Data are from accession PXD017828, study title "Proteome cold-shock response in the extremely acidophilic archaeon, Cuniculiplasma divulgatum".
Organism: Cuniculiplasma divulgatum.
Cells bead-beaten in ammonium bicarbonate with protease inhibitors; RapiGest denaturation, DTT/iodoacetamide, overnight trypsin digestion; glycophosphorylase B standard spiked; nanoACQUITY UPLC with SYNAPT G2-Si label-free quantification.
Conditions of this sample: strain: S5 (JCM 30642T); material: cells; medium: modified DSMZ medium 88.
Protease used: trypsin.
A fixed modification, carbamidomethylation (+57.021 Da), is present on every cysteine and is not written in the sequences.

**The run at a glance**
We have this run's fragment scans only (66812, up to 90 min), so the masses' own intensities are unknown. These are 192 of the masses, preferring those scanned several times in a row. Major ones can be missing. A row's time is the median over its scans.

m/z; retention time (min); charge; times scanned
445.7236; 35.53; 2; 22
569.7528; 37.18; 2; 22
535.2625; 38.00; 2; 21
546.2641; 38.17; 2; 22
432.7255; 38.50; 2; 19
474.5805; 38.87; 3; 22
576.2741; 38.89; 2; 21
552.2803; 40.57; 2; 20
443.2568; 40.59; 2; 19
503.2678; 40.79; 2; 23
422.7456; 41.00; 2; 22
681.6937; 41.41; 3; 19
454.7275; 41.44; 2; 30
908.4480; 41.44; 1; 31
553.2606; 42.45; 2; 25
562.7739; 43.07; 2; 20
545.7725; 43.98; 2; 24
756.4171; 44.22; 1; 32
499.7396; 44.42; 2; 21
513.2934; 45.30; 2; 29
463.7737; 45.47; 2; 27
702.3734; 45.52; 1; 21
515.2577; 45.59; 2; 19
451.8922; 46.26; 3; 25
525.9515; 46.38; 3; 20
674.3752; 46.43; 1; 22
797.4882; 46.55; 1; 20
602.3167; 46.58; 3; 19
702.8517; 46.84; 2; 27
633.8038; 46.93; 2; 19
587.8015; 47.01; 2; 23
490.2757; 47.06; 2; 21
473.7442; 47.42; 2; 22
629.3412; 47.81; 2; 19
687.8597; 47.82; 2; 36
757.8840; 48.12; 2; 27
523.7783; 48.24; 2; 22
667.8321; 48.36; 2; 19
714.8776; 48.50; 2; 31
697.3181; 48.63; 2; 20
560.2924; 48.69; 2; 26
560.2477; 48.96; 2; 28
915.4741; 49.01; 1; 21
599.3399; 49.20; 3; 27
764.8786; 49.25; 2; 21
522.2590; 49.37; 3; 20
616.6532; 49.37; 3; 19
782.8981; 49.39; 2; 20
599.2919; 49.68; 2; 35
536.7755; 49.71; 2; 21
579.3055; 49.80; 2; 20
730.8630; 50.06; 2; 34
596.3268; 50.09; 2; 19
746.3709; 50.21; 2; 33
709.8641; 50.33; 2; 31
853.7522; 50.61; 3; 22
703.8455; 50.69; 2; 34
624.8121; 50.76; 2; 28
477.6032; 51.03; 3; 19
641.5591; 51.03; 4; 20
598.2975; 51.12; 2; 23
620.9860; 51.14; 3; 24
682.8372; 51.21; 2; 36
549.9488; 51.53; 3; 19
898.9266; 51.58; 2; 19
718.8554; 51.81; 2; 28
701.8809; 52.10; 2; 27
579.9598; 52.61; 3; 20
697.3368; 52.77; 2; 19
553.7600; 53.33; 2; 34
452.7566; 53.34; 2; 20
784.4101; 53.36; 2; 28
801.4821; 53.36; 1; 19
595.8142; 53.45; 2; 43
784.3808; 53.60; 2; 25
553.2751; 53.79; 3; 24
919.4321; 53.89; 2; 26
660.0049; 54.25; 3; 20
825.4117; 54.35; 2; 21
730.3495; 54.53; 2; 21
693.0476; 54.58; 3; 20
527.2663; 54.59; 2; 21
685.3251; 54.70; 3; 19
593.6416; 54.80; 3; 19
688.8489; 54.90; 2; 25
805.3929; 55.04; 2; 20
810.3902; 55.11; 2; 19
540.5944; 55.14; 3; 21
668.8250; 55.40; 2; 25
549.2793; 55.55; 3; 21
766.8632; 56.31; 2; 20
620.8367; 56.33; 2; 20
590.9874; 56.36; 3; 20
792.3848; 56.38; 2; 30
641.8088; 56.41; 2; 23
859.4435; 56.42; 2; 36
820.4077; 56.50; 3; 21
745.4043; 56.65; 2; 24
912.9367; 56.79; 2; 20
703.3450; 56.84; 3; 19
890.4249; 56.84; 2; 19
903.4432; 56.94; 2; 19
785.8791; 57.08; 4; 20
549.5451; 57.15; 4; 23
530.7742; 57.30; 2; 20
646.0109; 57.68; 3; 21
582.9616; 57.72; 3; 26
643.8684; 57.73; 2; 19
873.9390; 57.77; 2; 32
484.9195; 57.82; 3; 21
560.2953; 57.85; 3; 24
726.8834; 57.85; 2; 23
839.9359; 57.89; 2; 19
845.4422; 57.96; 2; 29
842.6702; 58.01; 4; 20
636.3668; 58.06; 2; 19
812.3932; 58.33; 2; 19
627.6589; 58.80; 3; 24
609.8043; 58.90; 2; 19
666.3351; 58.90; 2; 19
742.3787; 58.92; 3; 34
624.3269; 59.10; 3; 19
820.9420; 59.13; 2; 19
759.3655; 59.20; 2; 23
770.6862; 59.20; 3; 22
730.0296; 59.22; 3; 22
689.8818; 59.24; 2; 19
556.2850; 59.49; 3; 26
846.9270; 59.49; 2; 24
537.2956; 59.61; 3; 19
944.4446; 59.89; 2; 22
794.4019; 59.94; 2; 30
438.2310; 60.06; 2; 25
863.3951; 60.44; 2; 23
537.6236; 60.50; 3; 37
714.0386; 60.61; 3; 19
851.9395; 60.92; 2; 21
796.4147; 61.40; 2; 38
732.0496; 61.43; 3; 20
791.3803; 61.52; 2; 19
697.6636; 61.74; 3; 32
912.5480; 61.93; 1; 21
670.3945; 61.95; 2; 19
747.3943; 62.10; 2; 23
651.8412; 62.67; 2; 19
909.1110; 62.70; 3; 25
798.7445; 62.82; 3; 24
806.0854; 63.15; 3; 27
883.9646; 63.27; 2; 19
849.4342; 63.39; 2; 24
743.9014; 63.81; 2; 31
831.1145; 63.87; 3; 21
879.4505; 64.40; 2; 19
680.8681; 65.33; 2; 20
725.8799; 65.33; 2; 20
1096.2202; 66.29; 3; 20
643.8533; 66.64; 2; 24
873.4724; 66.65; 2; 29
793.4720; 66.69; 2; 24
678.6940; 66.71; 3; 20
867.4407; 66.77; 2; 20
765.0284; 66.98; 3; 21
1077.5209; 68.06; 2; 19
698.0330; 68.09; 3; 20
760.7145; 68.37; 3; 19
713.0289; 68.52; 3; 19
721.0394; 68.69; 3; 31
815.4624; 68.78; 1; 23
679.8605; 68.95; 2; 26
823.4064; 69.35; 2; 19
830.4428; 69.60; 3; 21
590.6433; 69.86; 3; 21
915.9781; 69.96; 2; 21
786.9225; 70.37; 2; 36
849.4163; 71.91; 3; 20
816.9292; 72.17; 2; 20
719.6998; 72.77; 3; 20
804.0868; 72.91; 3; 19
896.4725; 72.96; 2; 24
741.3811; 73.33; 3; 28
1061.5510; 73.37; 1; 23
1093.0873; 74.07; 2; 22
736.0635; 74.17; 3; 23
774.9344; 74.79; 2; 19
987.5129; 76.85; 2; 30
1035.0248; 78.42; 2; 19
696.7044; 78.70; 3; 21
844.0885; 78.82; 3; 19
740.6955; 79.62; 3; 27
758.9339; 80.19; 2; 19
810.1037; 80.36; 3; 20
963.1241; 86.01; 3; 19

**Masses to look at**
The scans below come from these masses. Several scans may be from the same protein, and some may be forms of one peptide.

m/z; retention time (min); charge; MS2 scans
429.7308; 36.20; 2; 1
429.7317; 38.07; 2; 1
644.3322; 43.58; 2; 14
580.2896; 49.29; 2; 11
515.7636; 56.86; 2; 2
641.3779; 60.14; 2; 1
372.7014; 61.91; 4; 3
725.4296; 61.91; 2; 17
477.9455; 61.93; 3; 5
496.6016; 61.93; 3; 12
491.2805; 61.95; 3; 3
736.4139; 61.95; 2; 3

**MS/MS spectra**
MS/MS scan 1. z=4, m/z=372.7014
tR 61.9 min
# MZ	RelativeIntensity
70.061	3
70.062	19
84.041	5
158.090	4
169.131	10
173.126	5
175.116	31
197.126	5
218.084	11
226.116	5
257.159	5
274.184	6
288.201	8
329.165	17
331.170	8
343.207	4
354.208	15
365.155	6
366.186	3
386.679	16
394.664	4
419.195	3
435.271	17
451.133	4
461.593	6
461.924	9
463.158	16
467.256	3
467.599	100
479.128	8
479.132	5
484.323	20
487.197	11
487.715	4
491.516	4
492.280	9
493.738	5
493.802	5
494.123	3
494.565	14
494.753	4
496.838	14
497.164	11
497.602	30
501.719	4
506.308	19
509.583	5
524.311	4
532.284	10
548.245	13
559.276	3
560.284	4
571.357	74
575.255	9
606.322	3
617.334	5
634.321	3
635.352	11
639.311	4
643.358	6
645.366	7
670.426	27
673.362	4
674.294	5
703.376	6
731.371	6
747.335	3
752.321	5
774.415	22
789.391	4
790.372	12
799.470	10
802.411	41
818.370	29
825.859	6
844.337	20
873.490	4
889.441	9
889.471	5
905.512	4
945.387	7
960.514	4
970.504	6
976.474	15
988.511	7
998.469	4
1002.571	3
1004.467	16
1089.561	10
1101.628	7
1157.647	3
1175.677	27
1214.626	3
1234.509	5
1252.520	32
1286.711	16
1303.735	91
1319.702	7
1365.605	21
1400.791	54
Identified fragments: -
Proposed peptides: none found

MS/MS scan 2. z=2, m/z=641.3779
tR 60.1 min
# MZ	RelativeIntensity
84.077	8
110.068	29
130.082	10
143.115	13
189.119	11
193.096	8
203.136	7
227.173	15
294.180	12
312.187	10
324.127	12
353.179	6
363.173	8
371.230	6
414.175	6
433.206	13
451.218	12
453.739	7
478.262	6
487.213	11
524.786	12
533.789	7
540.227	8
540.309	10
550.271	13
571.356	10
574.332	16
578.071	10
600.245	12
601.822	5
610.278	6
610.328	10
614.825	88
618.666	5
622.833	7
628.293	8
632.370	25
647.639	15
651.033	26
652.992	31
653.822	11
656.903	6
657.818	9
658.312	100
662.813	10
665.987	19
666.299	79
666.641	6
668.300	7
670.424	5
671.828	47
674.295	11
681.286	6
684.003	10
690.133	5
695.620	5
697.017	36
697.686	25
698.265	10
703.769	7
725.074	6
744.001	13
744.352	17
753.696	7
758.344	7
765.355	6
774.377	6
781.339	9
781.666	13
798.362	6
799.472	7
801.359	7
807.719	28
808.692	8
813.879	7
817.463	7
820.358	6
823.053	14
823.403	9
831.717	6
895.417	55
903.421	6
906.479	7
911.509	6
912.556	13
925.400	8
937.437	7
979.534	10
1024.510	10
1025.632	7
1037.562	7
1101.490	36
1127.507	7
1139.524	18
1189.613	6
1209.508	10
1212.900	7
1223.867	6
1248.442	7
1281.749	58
Identified fragments: 571.36 [y5]; 670.42 [y6 +V]; 799.47 [y7 +E]; 912.56 [y8 +L]; 1025.63 [y9 +I]; 911.51 [b8]; 353.18 [b3-NH3]; 632.37 [parent-H2O^2]; 1281.75 [parent]
Proposed peptides: {"QQILEVSLPVR": "65%"}
From: Glutamate dehydrogenase (CPM_1207, A0A1N5V2F4), if the peptide is right

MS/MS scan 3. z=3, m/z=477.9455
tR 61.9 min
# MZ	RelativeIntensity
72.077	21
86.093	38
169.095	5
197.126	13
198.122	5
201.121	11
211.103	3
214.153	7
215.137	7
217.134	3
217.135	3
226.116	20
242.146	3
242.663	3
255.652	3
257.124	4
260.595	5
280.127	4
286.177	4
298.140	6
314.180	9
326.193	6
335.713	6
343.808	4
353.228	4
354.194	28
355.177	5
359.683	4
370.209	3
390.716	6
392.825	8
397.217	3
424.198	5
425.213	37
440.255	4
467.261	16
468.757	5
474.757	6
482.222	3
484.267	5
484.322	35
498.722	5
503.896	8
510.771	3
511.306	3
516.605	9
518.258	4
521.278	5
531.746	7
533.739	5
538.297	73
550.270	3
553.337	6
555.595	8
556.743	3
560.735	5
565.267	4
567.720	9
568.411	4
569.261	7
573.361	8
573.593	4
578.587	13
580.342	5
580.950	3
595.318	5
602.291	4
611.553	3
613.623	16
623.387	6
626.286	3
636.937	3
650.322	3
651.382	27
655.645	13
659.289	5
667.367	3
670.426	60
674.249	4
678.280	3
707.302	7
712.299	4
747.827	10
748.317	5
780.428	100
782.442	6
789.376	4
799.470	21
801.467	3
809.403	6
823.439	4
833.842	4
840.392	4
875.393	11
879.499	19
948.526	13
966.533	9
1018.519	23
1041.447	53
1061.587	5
Identified fragments: 484.32 [y4]; 242.66 [y4^2]; 286.18 [y5^2 +S]; 670.43 [y6 +V]; 335.71 [y6^2]; 169.10 [b2 +AP]; 425.21 [b4 +QQ]; 538.30 [b5 +I]; 651.38 [b6 +L]; 948.53 [b9 +E[-18.0106]VS]; 1061.59 [b10 +L]; 353.23 [y3-H2O]; 553.34 [y5-H2O]; 280.13 [b3-NH3]; 521.28 [b5-NH3]; 397.22 [a4]; 623.39 [a6]; 298.14 [int. E[-18.0106]VS]; 370.21 [int. QQI]; 467.26 [int. PQQI]; 580.34 [int. PQQIL]
Proposed peptides: {"APQQILE[-18.0106]VSLPVR": "75%", "APQQILEVS[-18.0106]LPVR": "10%"}
The peaks do not settle the modification site.
From: Glutamate dehydrogenase (CPM_1207, A0A1N5V2F4)

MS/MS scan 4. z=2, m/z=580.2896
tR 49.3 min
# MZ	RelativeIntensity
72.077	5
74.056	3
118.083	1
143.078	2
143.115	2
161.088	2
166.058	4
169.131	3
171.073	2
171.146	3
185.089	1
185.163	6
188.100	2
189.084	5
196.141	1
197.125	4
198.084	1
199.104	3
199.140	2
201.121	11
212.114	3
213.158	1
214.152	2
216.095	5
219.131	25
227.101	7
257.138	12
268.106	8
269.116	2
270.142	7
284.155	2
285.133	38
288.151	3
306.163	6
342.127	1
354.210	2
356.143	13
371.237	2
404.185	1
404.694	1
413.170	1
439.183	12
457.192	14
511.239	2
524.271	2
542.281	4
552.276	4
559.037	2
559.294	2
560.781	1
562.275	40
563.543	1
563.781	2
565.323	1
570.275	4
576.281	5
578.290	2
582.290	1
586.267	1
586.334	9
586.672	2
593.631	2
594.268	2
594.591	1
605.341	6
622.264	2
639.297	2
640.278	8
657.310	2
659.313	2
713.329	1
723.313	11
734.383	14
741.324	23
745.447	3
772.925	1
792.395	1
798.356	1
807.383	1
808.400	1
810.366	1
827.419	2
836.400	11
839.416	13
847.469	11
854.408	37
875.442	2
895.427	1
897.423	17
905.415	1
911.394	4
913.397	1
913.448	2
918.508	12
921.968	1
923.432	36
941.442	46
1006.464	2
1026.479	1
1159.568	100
Identified fragments: 219.13 [y2 +TV]; 306.16 [y3 +S]; 875.44 [y8]; 285.13 [b2 +FH]; 511.24 [b4 +PE]; 640.28 [b5 +E]; 741.32 [b6 +T]; 854.41 [b7 +L]; 941.44 [b8 +S]; 201.12 [y2-H2O]; 288.15 [y3-H2O]; 622.26 [b5-H2O]; 723.31 [b6-H2O]; 836.40 [b7-H2O]; 923.43 [b8-H2O]; 257.14 [a2]; 713.33 [a6]; 913.45 [a8]; 1159.57 [parent]; 457.19 [int. PEET]; 657.31 [int. PEETLS]
Proposed peptides: {"FHPEETLSTV": "90%"}
From: Glutamate dehydrogenase (CPM_1207, A0A1N5V2F4)

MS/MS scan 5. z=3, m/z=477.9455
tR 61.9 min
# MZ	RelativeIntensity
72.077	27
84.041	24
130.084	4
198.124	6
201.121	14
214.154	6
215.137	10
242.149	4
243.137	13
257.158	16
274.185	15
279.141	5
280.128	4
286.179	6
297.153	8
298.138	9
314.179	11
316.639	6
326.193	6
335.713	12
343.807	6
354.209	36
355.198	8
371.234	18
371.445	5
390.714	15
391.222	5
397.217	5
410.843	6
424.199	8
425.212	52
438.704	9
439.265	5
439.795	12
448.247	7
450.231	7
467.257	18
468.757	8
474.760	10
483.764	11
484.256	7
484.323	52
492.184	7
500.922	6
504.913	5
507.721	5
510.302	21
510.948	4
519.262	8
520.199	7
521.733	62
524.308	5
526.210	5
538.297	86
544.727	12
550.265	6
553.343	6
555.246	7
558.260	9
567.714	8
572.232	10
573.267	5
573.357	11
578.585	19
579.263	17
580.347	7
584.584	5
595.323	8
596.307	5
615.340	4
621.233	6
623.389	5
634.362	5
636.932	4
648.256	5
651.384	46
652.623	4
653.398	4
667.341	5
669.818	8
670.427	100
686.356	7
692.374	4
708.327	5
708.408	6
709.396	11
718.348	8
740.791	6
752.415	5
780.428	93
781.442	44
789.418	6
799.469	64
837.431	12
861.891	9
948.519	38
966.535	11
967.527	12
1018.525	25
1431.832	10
Identified fragments: 274.19 [y2 +VR]; 371.23 [y3 +P]; 484.32 [y4 +L]; 286.18 [y5^2 +S]; 670.43 [y6 +V]; 335.71 [y6^2]; 781.44 [y7 +E[-18.0106]]; 391.22 [y7^2]; 297.15 [b3 +APQ]; 425.21 [b4 +Q]; 538.30 [b5 +I]; 651.38 [b6 +L]; 948.52 [b9 +E[-18.0106]VS]; 257.16 [y2-NH3]; 354.21 [y3-NH3]; 553.34 [y5-H2O]; 653.40 [y6-NH3]; 439.27 [y8-NH3^2]; 279.14 [b3-H2O]; 280.13 [b3-NH3]; 634.36 [b6-NH3]; 397.22 [a4]; 510.30 [a5]; 298.14 [int. E[-18.0106]VS]; 467.26 [int. PQQI]; 72.08 [Imm-V]
Proposed peptides: {"APQQILE[-18.0106]VSLPVR": "85%"}
From: Glutamate dehydrogenase (CPM_1207, A0A1N5V2F4)

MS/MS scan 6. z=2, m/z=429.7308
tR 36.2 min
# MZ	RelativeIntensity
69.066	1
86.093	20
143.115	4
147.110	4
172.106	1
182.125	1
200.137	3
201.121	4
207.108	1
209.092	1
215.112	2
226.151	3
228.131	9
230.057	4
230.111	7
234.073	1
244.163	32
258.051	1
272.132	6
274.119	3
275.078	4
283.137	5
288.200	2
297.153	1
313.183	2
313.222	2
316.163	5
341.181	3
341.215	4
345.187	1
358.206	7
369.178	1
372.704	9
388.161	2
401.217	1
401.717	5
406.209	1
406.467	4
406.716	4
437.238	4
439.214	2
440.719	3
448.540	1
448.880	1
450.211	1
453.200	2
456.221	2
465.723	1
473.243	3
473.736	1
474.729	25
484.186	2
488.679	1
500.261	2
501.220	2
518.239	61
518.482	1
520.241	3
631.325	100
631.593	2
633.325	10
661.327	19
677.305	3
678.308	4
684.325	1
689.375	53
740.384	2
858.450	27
Identified fragments: 147.11 [y1 +K]; 244.16 [y2 +P]; 358.21 [y3 +N]; 518.24 [y4 +C]; 631.33 [y5 +I]; 316.16 [y5^2]; 372.70 [y6^2 +I]; 401.22 [y7^2 +G]; 228.13 [b3 +GGI]; 341.22 [b4 +I]; 226.15 [y2-H2O]; 341.18 [y3-NH3]; 501.22 [y4-NH3]; 200.14 [a3]; 313.22 [a4]; 858.45 [parent]; 274.12 [int. IC]; 275.08 [int. CN]; 388.16 [int. ICN]
Proposed peptides: {"GGIICNPK": "99%"}
From: Glutamate dehydrogenase (CPM_1207, A0A1N5V2F4)

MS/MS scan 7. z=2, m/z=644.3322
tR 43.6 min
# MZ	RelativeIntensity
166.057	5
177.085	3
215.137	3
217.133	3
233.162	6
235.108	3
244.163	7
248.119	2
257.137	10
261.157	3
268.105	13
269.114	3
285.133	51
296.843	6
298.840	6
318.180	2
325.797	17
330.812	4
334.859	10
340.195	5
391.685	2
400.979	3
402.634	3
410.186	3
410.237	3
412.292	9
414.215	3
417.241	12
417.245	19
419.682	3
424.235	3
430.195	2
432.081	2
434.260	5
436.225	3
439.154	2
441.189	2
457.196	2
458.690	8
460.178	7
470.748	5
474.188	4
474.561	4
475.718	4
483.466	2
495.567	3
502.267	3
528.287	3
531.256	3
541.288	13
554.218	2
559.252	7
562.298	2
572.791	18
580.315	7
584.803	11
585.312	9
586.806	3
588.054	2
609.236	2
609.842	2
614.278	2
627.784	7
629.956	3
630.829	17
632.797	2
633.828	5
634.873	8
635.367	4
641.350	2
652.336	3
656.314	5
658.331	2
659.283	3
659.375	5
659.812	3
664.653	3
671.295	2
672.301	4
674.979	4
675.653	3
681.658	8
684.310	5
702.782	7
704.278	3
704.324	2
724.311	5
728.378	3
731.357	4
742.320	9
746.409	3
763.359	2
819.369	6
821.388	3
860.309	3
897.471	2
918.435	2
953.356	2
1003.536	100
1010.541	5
Identified fragments: 434.26 [y4]; 1003.54 [y9]; 502.27 [y9^2]; 285.13 [b2 +FH]; 417.24 [y4-NH3]; 257.14 [a2]; 457.20 [int. PEET]
Proposed peptides: {"FHPEETLSTVK": "60%"}
From: Glutamate dehydrogenase (CPM_1207, A0A1N5V2F4), if the peptide is right

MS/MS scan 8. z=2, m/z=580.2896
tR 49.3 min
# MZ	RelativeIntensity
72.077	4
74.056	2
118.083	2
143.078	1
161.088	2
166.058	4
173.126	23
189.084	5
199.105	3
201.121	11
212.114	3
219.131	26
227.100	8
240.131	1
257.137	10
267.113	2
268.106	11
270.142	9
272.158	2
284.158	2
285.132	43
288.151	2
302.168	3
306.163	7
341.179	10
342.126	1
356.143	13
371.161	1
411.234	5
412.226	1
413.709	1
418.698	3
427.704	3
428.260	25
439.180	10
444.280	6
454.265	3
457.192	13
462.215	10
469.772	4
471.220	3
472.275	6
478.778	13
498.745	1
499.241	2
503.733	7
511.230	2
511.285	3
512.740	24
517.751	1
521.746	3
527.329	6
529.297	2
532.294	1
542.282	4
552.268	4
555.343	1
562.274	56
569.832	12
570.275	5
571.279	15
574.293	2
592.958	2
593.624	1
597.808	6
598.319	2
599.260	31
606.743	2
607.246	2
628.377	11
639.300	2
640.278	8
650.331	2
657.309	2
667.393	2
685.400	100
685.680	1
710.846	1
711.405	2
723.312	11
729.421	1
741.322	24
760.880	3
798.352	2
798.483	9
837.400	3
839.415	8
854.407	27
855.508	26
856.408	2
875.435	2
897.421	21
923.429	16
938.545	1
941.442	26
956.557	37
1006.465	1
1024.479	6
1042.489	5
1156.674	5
The same precursor as scan 4 and at about the same time. The peaks in common include that scan's b4, b5, b6, b7, b8, y2, y3 and y8.
Identified fragments: 219.13 [y2 +TV]; 306.16 [y3 +S]; 875.44 [y8]; 285.13 [b2 +FH]; 511.23 [b4 +PE]; 640.28 [b5 +E]; 741.32 [b6 +T]; 371.16 [b6^2]; 854.41 [b7 +L]; 427.70 [b7^2]; 941.44 [b8 +S]; 471.22 [b8^2]; 1042.49 [b9 +T]; 521.75 [b9^2]; 201.12 [y2-H2O]; 288.15 [y3-H2O]; 723.31 [b6-H2O]; 418.70 [b7-H2O^2]; 923.43 [b8-H2O]; 462.22 [b8-H2O^2]; 1024.48 [b9-H2O]; 512.74 [b9-H2O^2]; 257.14 [a2]; 571.28 [parent-H2O^2]; 284.16 [int. TLS-H2O]; 302.17 [int. TLS]; 356.14 [int. PEE]; 457.19 [int. PEET]; 570.28 [int. PEETL]; 657.31 [int. PEETLS]
Proposed peptides: {"FHPEETLSTV": "90%"}
From: Glutamate dehydrogenase (CPM_1207, A0A1N5V2F4)

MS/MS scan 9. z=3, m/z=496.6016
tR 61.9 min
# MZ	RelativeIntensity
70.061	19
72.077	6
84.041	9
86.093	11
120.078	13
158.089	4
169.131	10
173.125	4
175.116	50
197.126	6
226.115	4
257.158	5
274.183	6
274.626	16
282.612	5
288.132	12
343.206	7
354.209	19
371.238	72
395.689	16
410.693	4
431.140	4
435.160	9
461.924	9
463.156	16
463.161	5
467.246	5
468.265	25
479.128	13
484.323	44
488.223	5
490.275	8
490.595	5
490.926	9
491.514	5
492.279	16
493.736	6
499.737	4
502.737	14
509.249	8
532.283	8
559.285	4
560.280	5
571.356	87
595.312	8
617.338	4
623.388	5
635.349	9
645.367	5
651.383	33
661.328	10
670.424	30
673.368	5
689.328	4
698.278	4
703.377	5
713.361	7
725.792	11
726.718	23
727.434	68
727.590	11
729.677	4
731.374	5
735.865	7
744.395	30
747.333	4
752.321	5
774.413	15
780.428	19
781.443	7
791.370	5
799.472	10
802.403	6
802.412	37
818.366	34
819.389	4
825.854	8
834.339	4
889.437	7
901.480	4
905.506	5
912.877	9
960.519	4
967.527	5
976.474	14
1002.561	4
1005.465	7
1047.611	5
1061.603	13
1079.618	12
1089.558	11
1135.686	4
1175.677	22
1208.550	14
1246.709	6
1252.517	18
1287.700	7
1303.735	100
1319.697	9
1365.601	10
Identified fragments: -
Proposed peptides: no confident match

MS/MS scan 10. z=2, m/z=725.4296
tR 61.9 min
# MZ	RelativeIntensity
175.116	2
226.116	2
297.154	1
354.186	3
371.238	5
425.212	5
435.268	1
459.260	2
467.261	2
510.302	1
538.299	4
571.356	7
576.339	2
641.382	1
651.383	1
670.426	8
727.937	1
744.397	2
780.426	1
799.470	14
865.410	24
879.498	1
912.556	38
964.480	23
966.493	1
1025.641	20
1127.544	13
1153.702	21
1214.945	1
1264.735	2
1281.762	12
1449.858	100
Compared with scan 5, this peptide measures about 18.03 Da heavier. The peaks in common include that scan's b3, b4, b5, b6, y3 and y6. Moved by the same mass: that scan's y7 to 799.47.
Identified fragments: 175.12 [y1 +R]; 371.24 [y3 +PV]; 571.36 [y5 +SL]; 670.43 [y6 +V]; 799.47 [y7 +E]; 912.56 [y8 +L]; 1025.64 [y9 +I]; 1153.70 [y10 +Q]; 1281.76 [y11 +Q]; 641.38 [y11^2]; 297.15 [b3 +APQ]; 425.21 [b4 +Q]; 538.30 [b5 +I]; 651.38 [b6 +L]; 780.43 [b7 +E]; 879.50 [b8 +V]; 1264.74 [y11-NH3]; 510.30 [a5]; 467.26 [int. PQQI]
Proposed peptides: {"APQQILEVSLPVR": "90%"}
From: Glutamate dehydrogenase (CPM_1207, A0A1N5V2F4)

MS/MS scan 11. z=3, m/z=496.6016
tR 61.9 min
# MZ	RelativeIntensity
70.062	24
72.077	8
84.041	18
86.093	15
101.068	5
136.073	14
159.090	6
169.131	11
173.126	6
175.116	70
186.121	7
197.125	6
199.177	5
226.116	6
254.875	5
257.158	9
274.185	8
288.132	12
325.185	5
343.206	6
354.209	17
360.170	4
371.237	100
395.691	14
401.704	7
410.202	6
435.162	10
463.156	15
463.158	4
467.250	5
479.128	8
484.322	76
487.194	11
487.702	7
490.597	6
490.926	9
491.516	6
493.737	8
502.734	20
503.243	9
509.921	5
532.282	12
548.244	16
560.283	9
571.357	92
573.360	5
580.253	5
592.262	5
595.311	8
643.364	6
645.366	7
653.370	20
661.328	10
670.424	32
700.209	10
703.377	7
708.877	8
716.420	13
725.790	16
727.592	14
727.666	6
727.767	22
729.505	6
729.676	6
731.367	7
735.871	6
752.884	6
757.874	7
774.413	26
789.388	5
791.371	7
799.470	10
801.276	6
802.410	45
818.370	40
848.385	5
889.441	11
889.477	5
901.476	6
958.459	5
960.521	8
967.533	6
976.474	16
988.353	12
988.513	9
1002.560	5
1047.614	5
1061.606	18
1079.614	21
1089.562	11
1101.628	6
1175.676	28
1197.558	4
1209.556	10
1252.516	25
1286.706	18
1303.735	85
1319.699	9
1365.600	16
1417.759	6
Identified fragments: -
Proposed peptides: unknown

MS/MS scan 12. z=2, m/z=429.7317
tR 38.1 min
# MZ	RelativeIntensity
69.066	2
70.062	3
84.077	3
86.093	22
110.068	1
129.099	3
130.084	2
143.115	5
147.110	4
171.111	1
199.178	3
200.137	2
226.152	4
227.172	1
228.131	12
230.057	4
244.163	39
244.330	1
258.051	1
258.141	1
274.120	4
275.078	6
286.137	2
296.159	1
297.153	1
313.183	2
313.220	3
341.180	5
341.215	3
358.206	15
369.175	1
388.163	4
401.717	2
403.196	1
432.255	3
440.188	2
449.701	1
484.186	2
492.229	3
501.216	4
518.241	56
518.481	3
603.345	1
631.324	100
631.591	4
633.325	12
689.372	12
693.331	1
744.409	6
The same precursor as scan 6, but 2 min later. Recurring here: that scan's b3, b4, y1, y2, y3, y4 and y5.
Identified fragments: 147.11 [y1 +K]; 244.16 [y2 +P]; 358.21 [y3 +N]; 518.24 [y4 +C]; 631.32 [y5 +I]; 744.41 [y6 +I]; 228.13 [b3 +GGI]; 341.22 [b4 +I]; 130.08 [y1-NH3]; 226.15 [y2-H2O]; 341.18 [y3-NH3]; 501.22 [y4-NH3]; 200.14 [a3]; 313.22 [a4]; 171.11 [int. GI]; 199.18 [int. II-CO]; 227.17 [int. II]; 274.12 [int. IC]; 275.08 [int. CN]; 388.16 [int. ICN]; 70.06 [Imm-P]
Proposed peptides: {"GGIICNPK": "90%"}
From: Glutamate dehydrogenase (CPM_1207, A0A1N5V2F4)

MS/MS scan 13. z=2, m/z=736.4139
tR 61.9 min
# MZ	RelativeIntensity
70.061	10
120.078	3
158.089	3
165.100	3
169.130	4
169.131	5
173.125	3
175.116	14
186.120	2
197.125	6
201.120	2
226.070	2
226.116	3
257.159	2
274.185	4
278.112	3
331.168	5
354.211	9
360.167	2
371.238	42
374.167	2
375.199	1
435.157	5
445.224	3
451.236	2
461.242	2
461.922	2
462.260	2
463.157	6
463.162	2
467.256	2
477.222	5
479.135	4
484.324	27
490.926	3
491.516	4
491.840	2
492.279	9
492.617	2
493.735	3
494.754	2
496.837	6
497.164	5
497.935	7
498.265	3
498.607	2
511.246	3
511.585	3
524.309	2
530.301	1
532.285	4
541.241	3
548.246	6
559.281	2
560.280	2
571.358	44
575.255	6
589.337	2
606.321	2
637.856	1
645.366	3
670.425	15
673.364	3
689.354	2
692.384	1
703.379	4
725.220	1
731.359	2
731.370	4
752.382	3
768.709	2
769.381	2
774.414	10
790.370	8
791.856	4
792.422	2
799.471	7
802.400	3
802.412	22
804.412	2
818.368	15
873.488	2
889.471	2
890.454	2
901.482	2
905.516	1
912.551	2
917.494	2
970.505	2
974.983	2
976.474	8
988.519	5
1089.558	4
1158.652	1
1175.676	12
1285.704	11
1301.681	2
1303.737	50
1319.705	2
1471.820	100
Identified fragments: -
Proposed peptides: unknown

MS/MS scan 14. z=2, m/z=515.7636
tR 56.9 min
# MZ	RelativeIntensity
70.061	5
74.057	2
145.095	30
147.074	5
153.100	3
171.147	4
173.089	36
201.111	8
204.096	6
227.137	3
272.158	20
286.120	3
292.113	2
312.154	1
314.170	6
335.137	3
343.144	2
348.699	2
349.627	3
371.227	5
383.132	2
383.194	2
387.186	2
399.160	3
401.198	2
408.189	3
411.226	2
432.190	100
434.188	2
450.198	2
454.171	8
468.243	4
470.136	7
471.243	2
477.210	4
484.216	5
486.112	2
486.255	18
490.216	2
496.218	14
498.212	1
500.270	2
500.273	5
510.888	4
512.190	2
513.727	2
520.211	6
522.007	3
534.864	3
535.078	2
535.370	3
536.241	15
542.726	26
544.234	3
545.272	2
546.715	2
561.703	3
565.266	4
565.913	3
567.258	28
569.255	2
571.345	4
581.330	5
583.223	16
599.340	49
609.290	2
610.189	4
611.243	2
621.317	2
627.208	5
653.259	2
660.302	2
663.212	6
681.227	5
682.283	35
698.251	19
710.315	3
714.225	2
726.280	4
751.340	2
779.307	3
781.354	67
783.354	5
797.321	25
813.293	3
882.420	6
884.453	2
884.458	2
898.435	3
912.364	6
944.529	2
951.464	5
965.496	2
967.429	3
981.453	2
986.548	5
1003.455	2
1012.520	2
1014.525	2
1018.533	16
Identified fragments: 147.07 [y2 +GA]; 204.10 [y3 +G]; 335.14 [y4 +M]; 432.19 [y5 +P]; 545.27 [y6 +I]; 660.30 [y7 +D]; 173.09 [b2 +TA]; 272.16 [b3 +V]; 371.23 [b4 +V]; 486.26 [b5 +D]; 599.34 [b6 +I]; 884.45 [b9 +PMG]; 468.24 [b5-H2O]; 581.33 [b6-H2O]; 145.10 [a2]; 571.35 [a6]; 286.12 [int. PMG]; 314.17 [int. VVD]; 343.14 [int. PMGG]
Proposed peptides: {"TAVVDIPMGGA": "99%"}
From: Glutamate dehydrogenase (CPM_1207, A0A1N5V2F4)

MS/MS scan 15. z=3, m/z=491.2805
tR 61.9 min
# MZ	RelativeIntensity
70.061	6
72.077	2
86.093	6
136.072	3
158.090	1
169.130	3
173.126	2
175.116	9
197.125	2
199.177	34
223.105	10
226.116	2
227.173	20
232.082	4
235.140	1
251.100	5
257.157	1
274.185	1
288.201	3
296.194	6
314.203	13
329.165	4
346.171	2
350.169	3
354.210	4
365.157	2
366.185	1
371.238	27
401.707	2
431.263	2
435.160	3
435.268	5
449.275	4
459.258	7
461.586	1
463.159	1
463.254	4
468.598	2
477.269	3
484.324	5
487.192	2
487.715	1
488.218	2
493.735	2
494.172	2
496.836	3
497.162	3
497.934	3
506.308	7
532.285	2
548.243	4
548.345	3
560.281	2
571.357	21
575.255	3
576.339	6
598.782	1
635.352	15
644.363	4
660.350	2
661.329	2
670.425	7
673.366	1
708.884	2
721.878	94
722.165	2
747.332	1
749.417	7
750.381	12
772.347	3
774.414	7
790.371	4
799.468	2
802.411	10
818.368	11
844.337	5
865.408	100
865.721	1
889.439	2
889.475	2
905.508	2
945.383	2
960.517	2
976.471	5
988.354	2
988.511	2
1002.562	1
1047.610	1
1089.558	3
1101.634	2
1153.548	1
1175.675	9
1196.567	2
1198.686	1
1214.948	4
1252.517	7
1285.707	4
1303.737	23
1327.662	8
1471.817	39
Identified fragments: -
Proposed peptides: unassigned

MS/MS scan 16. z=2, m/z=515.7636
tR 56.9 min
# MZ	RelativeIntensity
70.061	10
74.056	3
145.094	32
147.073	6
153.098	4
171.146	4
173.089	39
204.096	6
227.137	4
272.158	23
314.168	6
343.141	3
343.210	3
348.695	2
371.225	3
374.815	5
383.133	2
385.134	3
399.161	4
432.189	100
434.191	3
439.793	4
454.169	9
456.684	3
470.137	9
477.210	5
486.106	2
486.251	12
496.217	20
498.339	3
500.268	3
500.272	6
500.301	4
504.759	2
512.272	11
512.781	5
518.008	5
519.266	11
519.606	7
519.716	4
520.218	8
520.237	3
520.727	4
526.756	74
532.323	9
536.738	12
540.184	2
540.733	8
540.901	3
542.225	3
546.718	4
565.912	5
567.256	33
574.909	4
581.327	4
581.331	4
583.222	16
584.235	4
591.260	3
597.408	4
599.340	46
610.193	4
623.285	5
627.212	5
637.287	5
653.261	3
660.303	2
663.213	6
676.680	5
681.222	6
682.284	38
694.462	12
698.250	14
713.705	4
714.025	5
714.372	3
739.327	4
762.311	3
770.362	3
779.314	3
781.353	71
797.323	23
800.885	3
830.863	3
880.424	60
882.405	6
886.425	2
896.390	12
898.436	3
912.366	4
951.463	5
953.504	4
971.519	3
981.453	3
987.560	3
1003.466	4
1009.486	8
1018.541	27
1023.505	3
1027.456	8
The same precursor as scan 14 and at about the same time. The peaks in common include that scan's b3, b4, b5, b6, y2, y3, y5 and y7.
Identified fragments: 147.07 [y2 +GA]; 204.10 [y3 +G]; 432.19 [y5 +PM]; 660.30 [y7 +DI]; 173.09 [b2 +TA]; 272.16 [b3 +V]; 371.23 [b4 +V]; 486.25 [b5 +D]; 599.34 [b6 +I]; 581.33 [b6-H2O]; 145.09 [a2]; 314.17 [int. VVD]; 343.14 [int. PMGG]
Proposed peptides: {"TAVVDIPMGGA": "98%"}
From: Glutamate dehydrogenase (CPM_1207, A0A1N5V2F4)

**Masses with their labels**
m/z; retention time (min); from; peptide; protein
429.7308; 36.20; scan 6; GGIICNPK; Glutamate dehydrogenase (A0A1N5V2F4)
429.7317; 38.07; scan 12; GGIICNPK; Glutamate dehydrogenase (A0A1N5V2F4)
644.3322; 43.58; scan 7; FHPEETLSTVK (uncertain); Glutamate dehydrogenase (A0A1N5V2F4), if the peptide is right
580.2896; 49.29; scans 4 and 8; FHPEETLSTV; Glutamate dehydrogenase (A0A1N5V2F4)
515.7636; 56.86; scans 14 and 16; TAVVDIPMGGA; Glutamate dehydrogenase (A0A1N5V2F4)
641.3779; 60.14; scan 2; QQILEVSLPVR (uncertain); Glutamate dehydrogenase (A0A1N5V2F4), if the peptide is right
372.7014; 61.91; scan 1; no label; -
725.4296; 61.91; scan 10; APQQILEVSLPVR; Glutamate dehydrogenase (A0A1N5V2F4)
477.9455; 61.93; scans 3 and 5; APQQILE[-18.0106]VSLPVR; Glutamate dehydrogenase (A0A1N5V2F4)
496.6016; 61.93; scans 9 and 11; no label; -
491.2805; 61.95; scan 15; no label; -
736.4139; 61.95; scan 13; no label; -

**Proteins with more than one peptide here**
- Scans 3, 4, 5, 6, 8, 10, 12, 14 and 16: 4 peptides of Glutamate dehydrogenase (CPM_1207, A0A1N5V2F4). These scans cover residues 34-46, 75-84, 95-105 and 107-114 of its 416 residues. Scans 2 and 7 may belong here too.